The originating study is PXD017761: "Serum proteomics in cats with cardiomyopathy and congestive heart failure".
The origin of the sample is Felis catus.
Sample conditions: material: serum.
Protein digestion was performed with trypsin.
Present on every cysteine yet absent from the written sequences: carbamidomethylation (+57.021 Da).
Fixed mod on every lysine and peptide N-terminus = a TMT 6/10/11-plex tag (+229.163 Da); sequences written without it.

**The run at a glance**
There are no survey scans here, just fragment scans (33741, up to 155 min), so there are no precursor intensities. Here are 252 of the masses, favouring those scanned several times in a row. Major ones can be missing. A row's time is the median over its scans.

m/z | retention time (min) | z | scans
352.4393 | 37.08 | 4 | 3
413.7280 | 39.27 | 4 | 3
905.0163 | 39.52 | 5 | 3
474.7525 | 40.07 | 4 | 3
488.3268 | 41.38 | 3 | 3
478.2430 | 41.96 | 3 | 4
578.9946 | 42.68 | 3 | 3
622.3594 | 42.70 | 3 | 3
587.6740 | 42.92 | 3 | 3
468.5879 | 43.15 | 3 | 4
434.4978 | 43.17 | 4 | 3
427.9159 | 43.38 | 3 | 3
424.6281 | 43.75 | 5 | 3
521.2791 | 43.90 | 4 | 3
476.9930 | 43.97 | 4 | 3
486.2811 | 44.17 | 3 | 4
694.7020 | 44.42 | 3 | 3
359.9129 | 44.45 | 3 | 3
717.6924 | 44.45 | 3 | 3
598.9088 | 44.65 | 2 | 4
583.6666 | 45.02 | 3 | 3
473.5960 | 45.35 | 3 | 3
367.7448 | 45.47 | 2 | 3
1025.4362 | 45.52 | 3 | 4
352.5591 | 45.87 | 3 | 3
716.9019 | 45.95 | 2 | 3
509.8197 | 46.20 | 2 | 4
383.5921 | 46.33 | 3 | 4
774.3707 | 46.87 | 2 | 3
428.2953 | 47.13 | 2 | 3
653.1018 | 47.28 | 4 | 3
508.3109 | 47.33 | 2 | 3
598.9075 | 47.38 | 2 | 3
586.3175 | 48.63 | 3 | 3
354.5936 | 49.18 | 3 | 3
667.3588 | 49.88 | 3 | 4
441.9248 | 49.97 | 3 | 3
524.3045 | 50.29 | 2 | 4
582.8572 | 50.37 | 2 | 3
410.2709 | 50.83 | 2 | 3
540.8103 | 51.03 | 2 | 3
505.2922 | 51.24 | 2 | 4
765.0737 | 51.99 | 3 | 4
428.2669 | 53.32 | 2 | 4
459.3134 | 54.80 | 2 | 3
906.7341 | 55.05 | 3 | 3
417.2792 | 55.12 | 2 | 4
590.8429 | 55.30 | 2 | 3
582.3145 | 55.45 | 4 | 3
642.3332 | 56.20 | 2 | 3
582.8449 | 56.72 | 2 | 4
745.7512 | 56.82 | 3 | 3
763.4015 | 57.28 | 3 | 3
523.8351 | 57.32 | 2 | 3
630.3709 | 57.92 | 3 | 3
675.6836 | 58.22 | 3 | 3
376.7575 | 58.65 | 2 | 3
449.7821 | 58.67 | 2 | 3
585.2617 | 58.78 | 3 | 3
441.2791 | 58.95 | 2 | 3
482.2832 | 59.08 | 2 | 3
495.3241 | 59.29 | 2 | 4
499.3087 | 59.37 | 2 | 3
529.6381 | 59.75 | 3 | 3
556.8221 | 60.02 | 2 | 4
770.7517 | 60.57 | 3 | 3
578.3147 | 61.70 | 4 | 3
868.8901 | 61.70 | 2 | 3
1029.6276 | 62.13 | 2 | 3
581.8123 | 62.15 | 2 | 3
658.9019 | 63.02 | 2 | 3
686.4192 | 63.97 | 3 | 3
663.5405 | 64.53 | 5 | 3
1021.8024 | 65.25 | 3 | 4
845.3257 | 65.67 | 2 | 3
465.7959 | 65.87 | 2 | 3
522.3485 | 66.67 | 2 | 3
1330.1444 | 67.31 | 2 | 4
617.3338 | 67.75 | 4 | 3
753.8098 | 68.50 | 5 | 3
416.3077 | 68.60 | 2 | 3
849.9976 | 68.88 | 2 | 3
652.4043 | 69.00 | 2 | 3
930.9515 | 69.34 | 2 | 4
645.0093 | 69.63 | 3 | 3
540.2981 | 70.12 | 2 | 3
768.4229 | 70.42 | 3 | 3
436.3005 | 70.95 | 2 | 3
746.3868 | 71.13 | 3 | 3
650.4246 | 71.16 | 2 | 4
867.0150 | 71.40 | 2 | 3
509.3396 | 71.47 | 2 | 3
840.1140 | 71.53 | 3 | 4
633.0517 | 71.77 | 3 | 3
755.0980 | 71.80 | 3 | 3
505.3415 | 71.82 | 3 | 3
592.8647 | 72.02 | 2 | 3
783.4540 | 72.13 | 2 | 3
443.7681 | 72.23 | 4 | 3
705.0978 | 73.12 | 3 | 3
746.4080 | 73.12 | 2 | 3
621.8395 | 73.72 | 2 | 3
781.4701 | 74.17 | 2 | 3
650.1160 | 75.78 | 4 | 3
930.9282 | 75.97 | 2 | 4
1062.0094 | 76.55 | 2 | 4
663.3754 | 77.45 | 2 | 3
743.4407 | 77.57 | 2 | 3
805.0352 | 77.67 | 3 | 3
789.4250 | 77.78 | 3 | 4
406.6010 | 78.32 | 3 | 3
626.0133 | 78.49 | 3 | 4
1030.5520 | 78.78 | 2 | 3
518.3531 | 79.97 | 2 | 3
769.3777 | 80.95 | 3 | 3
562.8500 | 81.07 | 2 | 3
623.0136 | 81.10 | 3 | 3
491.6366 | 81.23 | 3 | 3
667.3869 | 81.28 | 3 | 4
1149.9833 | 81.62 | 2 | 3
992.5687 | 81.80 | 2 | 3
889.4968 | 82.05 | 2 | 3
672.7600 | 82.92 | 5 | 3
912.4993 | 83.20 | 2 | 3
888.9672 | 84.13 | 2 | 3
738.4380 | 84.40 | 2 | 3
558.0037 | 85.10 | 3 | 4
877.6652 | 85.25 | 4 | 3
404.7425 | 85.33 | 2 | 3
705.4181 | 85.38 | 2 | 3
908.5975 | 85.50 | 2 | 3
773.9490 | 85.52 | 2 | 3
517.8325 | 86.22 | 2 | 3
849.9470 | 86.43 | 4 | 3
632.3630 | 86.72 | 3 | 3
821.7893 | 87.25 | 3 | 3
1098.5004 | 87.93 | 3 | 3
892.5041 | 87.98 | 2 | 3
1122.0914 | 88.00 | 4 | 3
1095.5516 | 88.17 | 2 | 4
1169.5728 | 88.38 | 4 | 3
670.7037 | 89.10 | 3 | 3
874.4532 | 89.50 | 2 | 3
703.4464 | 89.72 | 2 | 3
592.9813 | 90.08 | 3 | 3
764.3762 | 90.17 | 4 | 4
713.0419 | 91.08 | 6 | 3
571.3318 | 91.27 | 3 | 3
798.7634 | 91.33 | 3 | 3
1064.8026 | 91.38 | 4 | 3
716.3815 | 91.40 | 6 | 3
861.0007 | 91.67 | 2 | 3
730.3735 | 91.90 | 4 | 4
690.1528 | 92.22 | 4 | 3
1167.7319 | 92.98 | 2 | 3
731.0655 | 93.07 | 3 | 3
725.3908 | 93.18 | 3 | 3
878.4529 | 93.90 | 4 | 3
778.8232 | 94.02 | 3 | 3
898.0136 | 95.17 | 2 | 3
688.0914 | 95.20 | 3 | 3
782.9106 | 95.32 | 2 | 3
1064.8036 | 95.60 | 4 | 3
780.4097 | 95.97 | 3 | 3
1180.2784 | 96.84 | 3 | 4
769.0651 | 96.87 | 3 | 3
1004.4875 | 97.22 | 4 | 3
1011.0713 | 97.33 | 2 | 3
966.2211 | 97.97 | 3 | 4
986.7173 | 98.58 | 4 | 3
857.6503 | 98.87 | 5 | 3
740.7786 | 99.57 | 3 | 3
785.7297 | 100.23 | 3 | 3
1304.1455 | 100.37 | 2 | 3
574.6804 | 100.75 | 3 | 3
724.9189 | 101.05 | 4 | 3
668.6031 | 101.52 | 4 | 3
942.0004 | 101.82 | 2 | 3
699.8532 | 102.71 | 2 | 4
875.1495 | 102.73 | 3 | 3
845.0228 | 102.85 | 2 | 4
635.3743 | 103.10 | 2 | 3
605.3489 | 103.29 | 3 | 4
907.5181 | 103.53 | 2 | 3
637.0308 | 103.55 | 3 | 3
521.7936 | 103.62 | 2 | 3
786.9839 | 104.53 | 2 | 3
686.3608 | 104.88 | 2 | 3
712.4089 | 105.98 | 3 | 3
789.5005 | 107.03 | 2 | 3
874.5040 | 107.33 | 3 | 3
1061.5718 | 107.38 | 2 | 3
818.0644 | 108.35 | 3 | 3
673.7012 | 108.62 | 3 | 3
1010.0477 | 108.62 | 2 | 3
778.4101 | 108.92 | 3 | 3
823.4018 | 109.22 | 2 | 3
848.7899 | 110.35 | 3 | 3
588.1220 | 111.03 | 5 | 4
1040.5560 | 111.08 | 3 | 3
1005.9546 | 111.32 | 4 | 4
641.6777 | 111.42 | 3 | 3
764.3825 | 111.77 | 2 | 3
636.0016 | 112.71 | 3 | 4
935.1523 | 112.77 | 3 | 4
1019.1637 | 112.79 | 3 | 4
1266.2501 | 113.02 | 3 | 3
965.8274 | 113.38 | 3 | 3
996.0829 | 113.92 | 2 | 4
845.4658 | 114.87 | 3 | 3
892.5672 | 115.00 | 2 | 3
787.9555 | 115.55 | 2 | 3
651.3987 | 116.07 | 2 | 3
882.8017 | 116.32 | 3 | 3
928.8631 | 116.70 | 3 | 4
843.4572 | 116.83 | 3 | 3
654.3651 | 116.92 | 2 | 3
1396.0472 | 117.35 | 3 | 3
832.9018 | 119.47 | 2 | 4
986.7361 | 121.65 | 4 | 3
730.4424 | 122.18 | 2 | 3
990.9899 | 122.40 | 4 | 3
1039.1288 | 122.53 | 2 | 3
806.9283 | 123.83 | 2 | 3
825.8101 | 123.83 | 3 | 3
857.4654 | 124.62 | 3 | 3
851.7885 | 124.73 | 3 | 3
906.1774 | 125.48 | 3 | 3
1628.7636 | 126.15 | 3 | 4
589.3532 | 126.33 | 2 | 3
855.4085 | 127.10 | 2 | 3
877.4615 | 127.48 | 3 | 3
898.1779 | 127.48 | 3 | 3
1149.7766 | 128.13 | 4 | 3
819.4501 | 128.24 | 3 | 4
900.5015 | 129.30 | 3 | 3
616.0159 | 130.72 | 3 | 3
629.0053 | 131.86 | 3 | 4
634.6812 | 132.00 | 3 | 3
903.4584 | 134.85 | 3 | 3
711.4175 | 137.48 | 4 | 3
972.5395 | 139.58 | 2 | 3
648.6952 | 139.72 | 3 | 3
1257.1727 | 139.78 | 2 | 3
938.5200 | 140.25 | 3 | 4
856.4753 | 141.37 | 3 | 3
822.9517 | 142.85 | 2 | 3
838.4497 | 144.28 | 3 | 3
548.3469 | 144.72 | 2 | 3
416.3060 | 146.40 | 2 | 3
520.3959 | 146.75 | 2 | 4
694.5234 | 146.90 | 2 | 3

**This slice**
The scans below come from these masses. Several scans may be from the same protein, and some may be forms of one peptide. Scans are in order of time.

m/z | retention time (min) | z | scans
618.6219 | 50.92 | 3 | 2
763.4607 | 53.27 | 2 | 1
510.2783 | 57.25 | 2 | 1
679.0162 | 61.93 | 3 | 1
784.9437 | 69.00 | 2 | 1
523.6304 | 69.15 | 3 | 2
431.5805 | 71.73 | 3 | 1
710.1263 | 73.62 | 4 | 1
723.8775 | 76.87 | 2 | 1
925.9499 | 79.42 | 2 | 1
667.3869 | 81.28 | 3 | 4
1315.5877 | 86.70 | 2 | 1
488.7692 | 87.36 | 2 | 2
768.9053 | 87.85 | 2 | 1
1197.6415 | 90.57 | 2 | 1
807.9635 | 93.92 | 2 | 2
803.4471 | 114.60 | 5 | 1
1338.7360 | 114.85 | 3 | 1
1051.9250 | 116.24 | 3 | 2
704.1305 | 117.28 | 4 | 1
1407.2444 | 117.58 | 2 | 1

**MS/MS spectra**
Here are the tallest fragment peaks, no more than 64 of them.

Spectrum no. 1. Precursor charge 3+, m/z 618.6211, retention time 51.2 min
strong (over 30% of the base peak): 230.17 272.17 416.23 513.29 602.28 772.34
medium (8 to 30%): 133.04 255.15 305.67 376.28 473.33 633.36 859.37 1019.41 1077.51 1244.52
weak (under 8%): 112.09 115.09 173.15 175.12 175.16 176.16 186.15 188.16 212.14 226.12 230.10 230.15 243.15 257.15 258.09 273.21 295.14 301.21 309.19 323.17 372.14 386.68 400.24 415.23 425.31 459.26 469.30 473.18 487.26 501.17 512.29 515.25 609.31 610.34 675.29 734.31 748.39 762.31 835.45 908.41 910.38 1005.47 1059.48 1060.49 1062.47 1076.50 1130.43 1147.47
Ranking: {"ADPPPQCSPCNEPR": "confident"}
Fragment matches:
112.09: imm(R-NH3)
133.04: imm(C(cam))
175.12: y1
226.12: int. PQ
230.10: int. PC-CO
230.17: intact tag
255.15: y2-NH3
258.09: int. PC
272.17: y2
273.21: a1
301.21: b1
323.17: int. PPQ
372.14: int. PCN
386.68: y6²⁺
416.23: b2
473.18: int. PQCS
501.17: int. PCNE
513.29: b3
515.25: y4
610.34: b4
675.29: y5
772.34: y6
835.45: b6
859.37: y7
1019.41: y8
1130.43: y9-NH3
1147.47: y9
1244.52: y10

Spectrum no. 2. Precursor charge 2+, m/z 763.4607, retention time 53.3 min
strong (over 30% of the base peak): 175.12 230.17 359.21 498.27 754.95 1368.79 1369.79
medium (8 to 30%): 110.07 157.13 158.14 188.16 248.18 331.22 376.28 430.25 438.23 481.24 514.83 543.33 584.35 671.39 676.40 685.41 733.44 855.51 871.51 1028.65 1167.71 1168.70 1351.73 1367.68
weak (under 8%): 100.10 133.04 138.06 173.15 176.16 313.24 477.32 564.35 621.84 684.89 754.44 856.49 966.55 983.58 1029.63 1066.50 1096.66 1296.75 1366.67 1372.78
Ranking: {"EAIQKPPER": "confident"}
Fragment matches:
175.12: y1
230.17: intact tag
331.22: a1
359.21: b1
430.25: b2
481.24: y4-NH3
498.27: y4
514.83: b5²⁺
543.33: b3
584.35: y8²⁺
671.39: b4
676.40: b8²⁺
754.44: prec-H2O²⁺
754.95: prec-NH3²⁺
855.51: y5
966.55: y6-NH3
983.58: y6
1028.65: b5
1096.66: y7
1167.71: y8

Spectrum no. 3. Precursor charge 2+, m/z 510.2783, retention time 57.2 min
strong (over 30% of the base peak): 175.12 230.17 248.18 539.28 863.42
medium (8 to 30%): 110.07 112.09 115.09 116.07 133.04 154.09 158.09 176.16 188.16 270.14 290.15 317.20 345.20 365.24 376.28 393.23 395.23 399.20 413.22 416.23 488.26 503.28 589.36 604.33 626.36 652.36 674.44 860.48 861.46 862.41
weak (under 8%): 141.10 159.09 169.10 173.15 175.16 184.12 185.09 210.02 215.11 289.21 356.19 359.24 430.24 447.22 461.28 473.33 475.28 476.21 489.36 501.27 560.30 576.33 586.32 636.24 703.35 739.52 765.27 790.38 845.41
Ranking: {"SWTPSGR": "probable"}
Fragment matches:
112.09: imm(R-NH3)
158.09: y1-NH3
159.09: imm(W)
175.12: y1
215.11: y2-NH3
230.17: intact tag
289.21: a1
317.20: b1
399.20: y4-NH3
416.23: y4
501.27: prec-H2O²⁺
503.28: b2
576.33: a3
586.32: b3-H2O
604.33: b3
703.35: y6

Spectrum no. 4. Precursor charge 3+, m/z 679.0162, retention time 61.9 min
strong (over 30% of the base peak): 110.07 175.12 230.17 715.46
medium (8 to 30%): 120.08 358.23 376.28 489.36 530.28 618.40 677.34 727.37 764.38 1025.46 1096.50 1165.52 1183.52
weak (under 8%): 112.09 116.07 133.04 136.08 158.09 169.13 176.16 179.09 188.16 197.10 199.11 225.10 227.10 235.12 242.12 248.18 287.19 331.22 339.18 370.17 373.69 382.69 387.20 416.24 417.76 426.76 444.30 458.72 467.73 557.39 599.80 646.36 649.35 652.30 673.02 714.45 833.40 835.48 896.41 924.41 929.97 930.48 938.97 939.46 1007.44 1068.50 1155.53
Ranking: {"GENFSCTASHPELK": "confident"}
Fragment matches:
110.07: imm(H)
120.08: imm(F)
133.04: imm(C(cam))
197.10: int. SH-CO
199.11: int. PE-CO
225.10: int. SH
227.10: int. PE
230.17: intact tag
235.12: int. HP
287.19: b1
358.23: y4²⁺
376.28: y1
416.24: b2
417.76: y5-H2O²⁺
426.76: y5²⁺
489.36: y2
530.28: b3
618.40: y3
649.35: a4
677.34: b4
715.46: y4
764.38: b5
896.41: a6
924.41: b6
1007.44: b7-H2O
1025.46: b7
1068.50: a8
1096.50: b8
1155.53: a9
1165.52: b9-H2O
1183.52: b9

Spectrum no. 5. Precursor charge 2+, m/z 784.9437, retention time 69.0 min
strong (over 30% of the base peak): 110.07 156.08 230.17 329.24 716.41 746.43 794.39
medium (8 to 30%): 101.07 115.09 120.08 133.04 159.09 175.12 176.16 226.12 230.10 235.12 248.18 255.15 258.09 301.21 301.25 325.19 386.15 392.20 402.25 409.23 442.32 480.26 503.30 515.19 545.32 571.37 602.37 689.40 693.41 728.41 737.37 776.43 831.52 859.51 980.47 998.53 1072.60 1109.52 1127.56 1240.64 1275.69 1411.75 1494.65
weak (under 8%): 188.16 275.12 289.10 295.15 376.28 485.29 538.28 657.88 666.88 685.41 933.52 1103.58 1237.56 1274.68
Ranking: {"VLENTFRPQVH": "confident"}
Fragment matches:
101.07: imm(Q)
110.07: imm(H)
120.08: imm(F)
156.08: y1
230.17: intact tag
255.15: y2
301.25: a1
325.19: int. PQV
329.24: b1
442.32: b2
480.26: y4
545.32: b7²⁺
571.37: b3
657.88: b9²⁺
685.41: b4
776.43: prec-NH3²⁺
933.52: b6
1072.60: b7-NH3
1127.56: y9
1240.64: y10

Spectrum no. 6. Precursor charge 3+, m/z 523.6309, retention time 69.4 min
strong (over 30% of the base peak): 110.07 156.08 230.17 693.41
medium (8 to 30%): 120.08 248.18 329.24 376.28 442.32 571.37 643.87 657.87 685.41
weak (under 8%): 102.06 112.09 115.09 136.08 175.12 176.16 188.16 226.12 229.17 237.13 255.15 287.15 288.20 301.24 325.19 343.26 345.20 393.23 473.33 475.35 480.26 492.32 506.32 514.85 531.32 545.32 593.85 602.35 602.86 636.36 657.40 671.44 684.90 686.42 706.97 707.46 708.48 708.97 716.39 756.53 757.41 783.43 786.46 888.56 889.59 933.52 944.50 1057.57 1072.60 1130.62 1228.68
Same neutral mass as scan 5, at another charge and at about the same time. Shared peaks include scan 5's b3, b4, b6, b7²⁺, b9²⁺, y1, y2 and y4.
Ranking: {"VLENTFRPQVH": "confident"}
Fragment matches:
102.06: imm(E)
110.07: imm(H)
112.09: imm(R-NH3)
120.08: imm(F)
156.08: y1
226.12: int. PQ
230.17: intact tag
237.13: y2-H2O
255.15: y2
301.24: a1
325.19: int. PQV
329.24: b1
442.32: b2
480.26: y4
545.32: b7²⁺
571.37: b3
593.85: b8²⁺
636.36: y5
657.87: b9²⁺
685.41: b4
783.43: y6
786.46: b5
933.52: b6
1072.60: b7-NH3

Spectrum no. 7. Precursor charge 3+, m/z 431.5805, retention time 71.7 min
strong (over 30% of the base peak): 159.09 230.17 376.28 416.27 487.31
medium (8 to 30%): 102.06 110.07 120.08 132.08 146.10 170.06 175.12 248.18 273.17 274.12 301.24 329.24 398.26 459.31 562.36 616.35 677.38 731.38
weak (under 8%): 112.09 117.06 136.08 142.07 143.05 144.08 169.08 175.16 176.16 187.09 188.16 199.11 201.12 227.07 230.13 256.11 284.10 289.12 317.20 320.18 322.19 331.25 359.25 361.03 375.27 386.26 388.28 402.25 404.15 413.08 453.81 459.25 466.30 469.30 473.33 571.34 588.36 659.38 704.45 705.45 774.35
Ranking: {"VSAEDWK": "confident"}
Fragment matches:
102.06: imm(E)
159.09: imm(W)
230.17: intact tag
273.17: y2-NH3²⁺
301.24: a1
329.24: b1
359.25: y1-NH3
376.28: y1
388.28: a2
398.26: b2-H2O
416.27: b2
459.31: a3
469.30: b3-H2O
487.31: b3
562.36: y2
616.35: b4
677.38: y3
731.38: b5

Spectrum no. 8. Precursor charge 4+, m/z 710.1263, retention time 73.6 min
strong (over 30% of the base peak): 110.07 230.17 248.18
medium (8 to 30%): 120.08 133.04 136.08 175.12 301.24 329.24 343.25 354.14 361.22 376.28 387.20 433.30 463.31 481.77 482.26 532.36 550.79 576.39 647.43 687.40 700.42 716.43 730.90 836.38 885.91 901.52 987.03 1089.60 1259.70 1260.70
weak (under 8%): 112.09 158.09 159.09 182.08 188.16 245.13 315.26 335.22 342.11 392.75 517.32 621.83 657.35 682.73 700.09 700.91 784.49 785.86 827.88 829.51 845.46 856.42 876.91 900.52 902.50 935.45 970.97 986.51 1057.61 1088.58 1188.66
Ranking: {"LAGKPTHVNVSVVM[Oxidation]SDVEGVCY with an M+2 precursor": "unlikely", "LAGKPTH[Oxidation]VNVSVVMSDVEGVCY with an M+2 precursor": "unlikely"}
Fragment matches (first sequence):
110.07: imm(H)
133.04: imm(C(cam))
136.08: imm(Y)
182.08: y1
230.17: intact tag
315.26: a1
342.11: y2
343.25: b1
463.31: b5²⁺

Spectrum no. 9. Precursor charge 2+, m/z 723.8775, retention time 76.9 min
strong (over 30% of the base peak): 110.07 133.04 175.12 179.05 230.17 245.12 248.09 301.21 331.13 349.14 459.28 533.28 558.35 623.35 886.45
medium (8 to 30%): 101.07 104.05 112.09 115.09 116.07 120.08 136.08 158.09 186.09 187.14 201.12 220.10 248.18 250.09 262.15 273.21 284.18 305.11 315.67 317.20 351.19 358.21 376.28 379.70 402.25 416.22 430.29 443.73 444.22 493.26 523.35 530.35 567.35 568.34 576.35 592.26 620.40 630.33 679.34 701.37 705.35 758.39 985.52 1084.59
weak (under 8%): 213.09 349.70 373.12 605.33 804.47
Ranking: {"TSDPAGQVVIAC": "probable"}
Fragment matches:
101.07: imm(Q)
133.04: imm(C(cam))
179.05: y1
230.17: intact tag
250.09: y2
533.28: b3
630.33: b4
701.37: b5
758.39: b6
886.45: b7
985.52: b8
1084.59: b9

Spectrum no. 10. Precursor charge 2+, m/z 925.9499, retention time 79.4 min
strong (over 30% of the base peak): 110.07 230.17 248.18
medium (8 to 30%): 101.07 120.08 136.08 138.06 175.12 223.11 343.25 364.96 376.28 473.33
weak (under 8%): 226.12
Ranking: unknown

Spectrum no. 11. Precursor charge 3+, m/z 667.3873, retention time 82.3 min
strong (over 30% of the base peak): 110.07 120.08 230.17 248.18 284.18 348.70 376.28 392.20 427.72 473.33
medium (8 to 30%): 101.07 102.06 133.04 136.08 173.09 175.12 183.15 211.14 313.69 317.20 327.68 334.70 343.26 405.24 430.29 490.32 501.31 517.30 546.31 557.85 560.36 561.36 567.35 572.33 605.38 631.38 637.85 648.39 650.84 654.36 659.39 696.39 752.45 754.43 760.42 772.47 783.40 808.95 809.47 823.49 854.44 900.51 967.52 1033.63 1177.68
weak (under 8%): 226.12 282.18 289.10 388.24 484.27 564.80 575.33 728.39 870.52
Ranking: {"MVGHEALPLAFTQK": "confident"}
Fragment matches:
101.07: imm(Q)
102.06: imm(E)
110.07: imm(H)
120.08: imm(F)
230.17: intact tag
282.18: int. ALP
327.68: b4²⁺
376.28: y1
392.20: b5²⁺
427.72: b6²⁺
484.27: b7²⁺
517.30: b3
605.38: y3
654.36: b4
752.45: y4
783.40: b5
823.49: y5
854.44: b6
967.52: b7
1033.63: y7
1177.68: b9

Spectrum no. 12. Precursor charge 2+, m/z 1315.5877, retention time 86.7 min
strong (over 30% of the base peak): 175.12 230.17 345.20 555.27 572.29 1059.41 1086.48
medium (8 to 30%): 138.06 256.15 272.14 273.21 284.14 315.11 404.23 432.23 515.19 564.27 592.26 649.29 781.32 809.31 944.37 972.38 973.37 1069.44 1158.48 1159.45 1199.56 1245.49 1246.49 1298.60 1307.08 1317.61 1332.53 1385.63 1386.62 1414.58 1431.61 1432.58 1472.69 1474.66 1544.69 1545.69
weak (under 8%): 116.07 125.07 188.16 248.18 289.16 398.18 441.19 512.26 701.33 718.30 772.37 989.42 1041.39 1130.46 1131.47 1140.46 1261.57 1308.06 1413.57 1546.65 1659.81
Ranking: {"DSCGCYSVSSVLPGCAEPWNR": "confident"}
Fragment matches:
175.12: y1
230.17: intact tag
256.15: int. PW-CO
272.14: y2-NH3
284.14: int. PW
289.16: y2
315.11: int. PGC
345.20: b1
398.18: int. PWN
404.23: a2
432.23: b2
515.19: int. PGCAE
555.27: y4-NH3
564.27: a3
572.29: y4
592.26: b3
649.29: b4
701.33: y5
772.37: y6
781.32: a5
809.31: b5
944.37: a6
972.38: b6
989.42: y8
1041.39: b7-H2O
1059.41: b7
1069.44: y9-NH3
1086.48: y9
1140.46: b8-H2O
1158.48: b8
1199.56: y10
1245.49: b9
1246.49: b9 M+1
1307.08: prec-NH3²⁺
1332.53: b10
1431.61: b11
1472.69: y13
1544.69: b12
1545.69: b12 M+1

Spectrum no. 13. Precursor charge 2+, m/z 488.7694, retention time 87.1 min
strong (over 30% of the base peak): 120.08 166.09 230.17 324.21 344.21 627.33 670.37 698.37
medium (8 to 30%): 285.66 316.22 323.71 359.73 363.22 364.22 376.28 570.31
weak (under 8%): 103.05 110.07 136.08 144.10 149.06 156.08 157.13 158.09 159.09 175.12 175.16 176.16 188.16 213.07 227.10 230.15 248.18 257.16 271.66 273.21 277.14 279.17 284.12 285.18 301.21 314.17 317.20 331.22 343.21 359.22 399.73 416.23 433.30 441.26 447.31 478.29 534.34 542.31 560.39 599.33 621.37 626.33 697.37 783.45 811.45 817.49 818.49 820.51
Ranking: {"NPEGALF": "confident"}
Fragment matches:
120.08: imm(F)
166.09: y1
227.10: int. PE
230.17: intact tag
279.17: y2
284.12: int. PEG
316.22: a1
344.21: b1
441.26: b2
542.31: a3
570.31: b3
599.33: a4
627.33: b4
670.37: a5
698.37: b5
811.45: b6

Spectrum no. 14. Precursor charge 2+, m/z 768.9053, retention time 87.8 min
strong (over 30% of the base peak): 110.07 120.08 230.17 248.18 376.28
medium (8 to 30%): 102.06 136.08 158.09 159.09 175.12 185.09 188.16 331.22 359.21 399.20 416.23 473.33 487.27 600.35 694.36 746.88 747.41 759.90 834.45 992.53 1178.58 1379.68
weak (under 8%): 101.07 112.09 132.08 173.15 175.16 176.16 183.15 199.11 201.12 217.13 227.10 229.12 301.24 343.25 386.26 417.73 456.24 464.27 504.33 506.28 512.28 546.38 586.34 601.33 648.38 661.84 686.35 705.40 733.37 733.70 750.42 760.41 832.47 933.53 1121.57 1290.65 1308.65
Against scan 3, this peptide measures about 517.25 Da heavier. Recurring here: that scan's y1. Moved by the same mass: scan 3's b1 to 834.45 (b6 here), b3 to 1121.57 (b8 here).
Ranking: {"EGALFSWTPSGR": "confident"}
Fragment matches:
102.06: imm(E)
112.09: imm(R-NH3)
120.08: imm(F)
158.09: y1-NH3
159.09: imm(W)
175.12: y1
230.17: intact tag
331.22: a1
359.21: b1
399.20: y4-NH3
416.23: b2
487.27: b3
600.35: b4
747.41: b5
759.90: prec-H2O²⁺
834.45: b6
1121.57: b8
1178.58: y11

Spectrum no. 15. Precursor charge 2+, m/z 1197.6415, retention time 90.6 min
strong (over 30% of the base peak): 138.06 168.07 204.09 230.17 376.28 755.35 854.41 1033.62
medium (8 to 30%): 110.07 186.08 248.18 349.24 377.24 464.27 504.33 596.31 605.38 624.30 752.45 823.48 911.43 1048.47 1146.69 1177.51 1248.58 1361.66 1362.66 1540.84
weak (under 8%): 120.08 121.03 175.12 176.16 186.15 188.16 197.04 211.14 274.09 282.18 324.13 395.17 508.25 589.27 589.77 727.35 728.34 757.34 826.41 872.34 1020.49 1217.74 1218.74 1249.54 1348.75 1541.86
Against scan 11, this peptide measures about 394.13 Da heavier. Shared peaks include scan 11's y1, y3, y4, y5 and y7. Shifted by that mass, divided by the ion's charge: that scan's b3 to 911.43 (b6 here), b4 to 1048.47 (b7 here), b5 to 1177.51 (b8 here), b5²⁺ to 589.27 (b8²⁺ here), b6 to 1248.58 (b9 here).
Ranking: {"FSCMVGHEALPLAFTQK": "confident"}
Fragment matches:
110.07: imm(H)
120.08: imm(F)
211.14: int. LP
230.17: intact tag
282.18: int. ALP
324.13: int. GHE
349.24: a1
376.28: y1
377.24: b1
395.17: int. GHEA
464.27: b2
504.33: y2
589.27: b8²⁺
589.77: b8²⁺ M+1
596.31: a3
605.38: y3
624.30: b3
727.35: a4
752.45: y4
755.35: b4
823.48: y5
826.41: a5
854.41: b5
911.43: b6
1020.49: a7
1033.62: y7
1048.47: b7
1146.69: y8
1177.51: b8
1217.74: y9
1218.74: y9 M+1
1248.58: b9
1361.66: b10
1362.66: b10 M+1

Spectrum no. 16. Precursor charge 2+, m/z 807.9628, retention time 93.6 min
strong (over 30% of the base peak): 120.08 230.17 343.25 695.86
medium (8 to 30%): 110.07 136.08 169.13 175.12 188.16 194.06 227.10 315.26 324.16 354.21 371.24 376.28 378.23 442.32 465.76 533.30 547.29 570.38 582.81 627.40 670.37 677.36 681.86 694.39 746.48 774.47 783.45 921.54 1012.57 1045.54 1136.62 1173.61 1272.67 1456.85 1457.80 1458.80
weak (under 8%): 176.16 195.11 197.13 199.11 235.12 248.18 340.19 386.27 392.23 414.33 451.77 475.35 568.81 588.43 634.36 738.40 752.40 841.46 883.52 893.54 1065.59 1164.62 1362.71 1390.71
Ranking: {"LVQGFFPPEPVR": "confident"}
Fragment matches:
120.08: imm(F)
175.12: y1
230.17: intact tag
315.26: a1
324.16: int. PPE
343.25: b1
354.21: y3-NH3
371.24: y3
414.33: a2
442.32: b2
570.38: b3
627.40: b4
677.36: y6-NH3
694.39: y6
746.48: a5
774.47: b5
841.46: y7
893.54: a6
921.54: b6
1045.54: y9
1173.61: y10
1272.67: y11

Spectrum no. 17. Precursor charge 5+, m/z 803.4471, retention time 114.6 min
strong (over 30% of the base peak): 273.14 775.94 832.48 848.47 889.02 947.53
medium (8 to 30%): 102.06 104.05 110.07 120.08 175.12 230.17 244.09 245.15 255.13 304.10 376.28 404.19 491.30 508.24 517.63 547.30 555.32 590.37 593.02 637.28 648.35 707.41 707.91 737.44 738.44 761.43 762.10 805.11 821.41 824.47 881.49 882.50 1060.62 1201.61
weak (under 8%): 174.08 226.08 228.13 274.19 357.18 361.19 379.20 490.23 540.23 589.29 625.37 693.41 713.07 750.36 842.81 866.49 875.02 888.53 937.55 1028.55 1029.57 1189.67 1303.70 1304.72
Ranking: {"VLENTFRPQVHLLPPPSEELALNELVSLTCLVR": "confident"}
Fragment matches:
102.06: imm(E)
110.07: imm(H)
120.08: imm(F)
175.12: y1
226.08: int. EN-H2O
228.13: int. QV
230.17: intact tag
244.09: int. EN
274.19: y2
357.18: int. LEN
379.20: int. PPPS
508.24: int. PPPSE
517.63: b11³⁺
540.23: int. PPSEE
547.30: y4
555.32: b12³⁺
593.02: b13³⁺
625.37: b14³⁺
637.28: int. PPPSEE
648.35: y5
707.41: b10²⁺
707.91: b10²⁺ M+1
761.43: y6
762.10: b18³⁺
775.94: b11²⁺
805.11: b19³⁺
832.48: b12²⁺
842.81: b20³⁺
848.47: y7
866.49: b21³⁺
889.02: b13²⁺
937.55: b14²⁺
947.53: y8
1060.62: y9
1189.67: y10
1303.70: y11

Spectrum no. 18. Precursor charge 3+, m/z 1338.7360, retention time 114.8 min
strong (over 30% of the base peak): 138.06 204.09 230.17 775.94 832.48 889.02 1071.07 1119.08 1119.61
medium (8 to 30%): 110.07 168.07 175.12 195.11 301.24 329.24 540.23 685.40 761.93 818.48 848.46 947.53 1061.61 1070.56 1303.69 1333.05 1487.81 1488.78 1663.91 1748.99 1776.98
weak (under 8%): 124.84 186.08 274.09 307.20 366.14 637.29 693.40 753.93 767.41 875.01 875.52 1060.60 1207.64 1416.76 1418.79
Ranking: not identified

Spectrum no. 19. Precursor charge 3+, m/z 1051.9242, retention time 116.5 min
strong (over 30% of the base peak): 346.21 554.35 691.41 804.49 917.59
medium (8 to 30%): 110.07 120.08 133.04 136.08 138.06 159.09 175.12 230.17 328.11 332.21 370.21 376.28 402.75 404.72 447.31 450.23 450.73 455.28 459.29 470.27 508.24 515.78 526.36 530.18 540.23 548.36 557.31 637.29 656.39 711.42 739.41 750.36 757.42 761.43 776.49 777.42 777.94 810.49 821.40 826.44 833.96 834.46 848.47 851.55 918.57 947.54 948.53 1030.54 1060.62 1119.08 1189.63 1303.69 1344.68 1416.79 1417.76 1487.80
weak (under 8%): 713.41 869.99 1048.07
Against scan 17, this peptide measures about 859.45 Da lighter. Recurring here: that scan's y1, y6, y7, y8, y9 and y11. Moved by the same mass, divided by the ion's charge: that scan's b11²⁺ to 346.21 (b4²⁺ here), b12²⁺ to 402.75 (b5²⁺ here), b13²⁺ to 459.29 (b6²⁺ here).
Ranking: {"PQVHLLPPPSEELALNELVSLTCLVR": "confident"}
Fragment matches:
110.07: imm(H)
133.04: imm(C(cam))
175.12: y1
230.17: intact tag
346.21: b4²⁺
402.75: b5²⁺
455.28: b2
459.29: b6²⁺
508.24: int. PPPSE
526.36: a3
540.23: int. PPSEE
554.35: b3
637.29: int. PPPSEE
691.41: b4
761.43: y6
777.42: b12²⁺
804.49: b5
833.96: b13²⁺
834.46: b13²⁺ M+1
848.47: y7
917.59: b6
947.54: y8
1060.62: y9
1119.08: y20²⁺
1303.69: y11
1416.79: y12
1487.80: y13

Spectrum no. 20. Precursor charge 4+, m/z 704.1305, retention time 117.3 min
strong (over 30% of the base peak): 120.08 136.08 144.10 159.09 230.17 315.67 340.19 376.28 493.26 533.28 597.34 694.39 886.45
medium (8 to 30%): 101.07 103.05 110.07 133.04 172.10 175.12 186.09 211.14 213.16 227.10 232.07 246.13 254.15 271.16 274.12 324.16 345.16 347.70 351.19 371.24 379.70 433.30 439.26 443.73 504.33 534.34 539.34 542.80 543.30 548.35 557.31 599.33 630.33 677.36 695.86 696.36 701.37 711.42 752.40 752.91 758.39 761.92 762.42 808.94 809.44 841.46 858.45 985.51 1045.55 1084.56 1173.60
Against scan 16, the neutral mass is about 1198.58 Da heavier. Shared peaks include scan 16's y1, y3, y6, y7, y9 and y10.
Ranking: {"TSDPAGQVVIACLVQGFFPPEPVR": "confident"}
Fragment matches:
101.07: imm(Q)
120.08: imm(F)
133.04: imm(C(cam))
175.12: y1
230.17: intact tag
324.16: int. PPE
345.16: int. IAC
347.70: y6²⁺
371.24: y3
533.28: b3
597.34: y5
630.33: b4
677.36: y6-NH3
694.39: y6
701.37: b5
758.39: b6
841.46: y7
858.45: a7
886.45: b7
985.51: b8
1045.55: y9
1173.60: y10

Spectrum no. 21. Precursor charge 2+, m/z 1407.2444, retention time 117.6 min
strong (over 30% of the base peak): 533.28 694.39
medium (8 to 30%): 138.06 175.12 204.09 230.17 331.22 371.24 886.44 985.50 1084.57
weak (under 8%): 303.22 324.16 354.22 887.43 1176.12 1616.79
The same neutral mass as scan 20, in a different charge state and at about the same time. Shared peaks include that scan's b3, b7, b8, y1, y3 and y6.
Ranking: {"TSDPAGQVVIACLVQGFFPPEPVR": "probable"}
Fragment matches:
175.12: y1
230.17: intact tag
303.22: a1
324.16: int. PPE
331.22: b1
354.22: y3-NH3
371.24: y3
533.28: b3
694.39: y6
886.44: b7
985.50: b8
1084.57: b9

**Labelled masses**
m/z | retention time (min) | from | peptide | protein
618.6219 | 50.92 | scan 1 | ADPPPQCSPCNEPR | IgA constant region (A0A291NGR1)
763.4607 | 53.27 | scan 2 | EAIQKPPER | IgA constant region (A0A291NGR1)
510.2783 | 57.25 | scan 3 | SWTPSGR | IgA constant region (A0A291NGR1)
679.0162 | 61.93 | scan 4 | GENFSCTASHPELK | IgA constant region (A0A291NGR1)
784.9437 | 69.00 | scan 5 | VLENTFRPQVH | IgA constant region (A0A291NGR1)
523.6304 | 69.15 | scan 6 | VLENTFRPQVH | IgA constant region (A0A291NGR1)
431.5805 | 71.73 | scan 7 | VSAEDWK | IgA constant region (A0A291NGR1)
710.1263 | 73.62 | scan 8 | LAGKPTHVNVSVVM[Oxidation]SDVEGVCY with an M+2 precursor (only a guess) | IgA constant region (A0A291NGR1), if the peptide is right
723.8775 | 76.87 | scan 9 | TSDPAGQVVIAC | IgA constant region (A0A291NGR1)
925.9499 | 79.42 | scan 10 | unlabelled | -
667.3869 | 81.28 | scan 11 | MVGHEALPLAFTQK | IgA constant region (A0A291NGR1)
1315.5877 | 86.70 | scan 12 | DSCGCYSVSSVLPGCAEPWNR | IgA constant region (A0A291NGR1)
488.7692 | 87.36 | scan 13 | NPEGALF | IgA constant region (A0A291NGR1)
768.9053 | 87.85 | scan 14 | EGALFSWTPSGR | IgA constant region (A0A291NGR1)
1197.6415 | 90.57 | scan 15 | FSCMVGHEALPLAFTQK | IgA constant region (A0A291NGR1)
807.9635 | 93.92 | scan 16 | LVQGFFPPEPVR | IgA constant region (A0A291NGR1)
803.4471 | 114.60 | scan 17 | VLENTFRPQVHLLPPPSEELALNELVSLTCLVR | IgA constant region (A0A291NGR1)
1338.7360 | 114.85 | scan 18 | unlabelled | -
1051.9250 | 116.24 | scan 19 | PQVHLLPPPSEELALNELVSLTCLVR | IgA constant region (A0A291NGR1)
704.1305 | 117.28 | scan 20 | TSDPAGQVVIACLVQGFFPPEPVR | IgA constant region (A0A291NGR1)
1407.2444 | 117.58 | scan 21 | TSDPAGQVVIACLVQGFFPPEPVR | IgA constant region (A0A291NGR1)

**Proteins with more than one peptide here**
- Scans 1, 2, 3, 4, 5, 6, 7, 9, 11, 12, 13, 14, 15, 16, 17, 19, 20 and 21: 16 peptides of IgA constant region (A0A291NGR1). These scans cover residues 50-73, 138-151, 179-192, 194-237, 247-279, 326-332 and 337-353 of its 379 residues. Scan 8 may belong here too.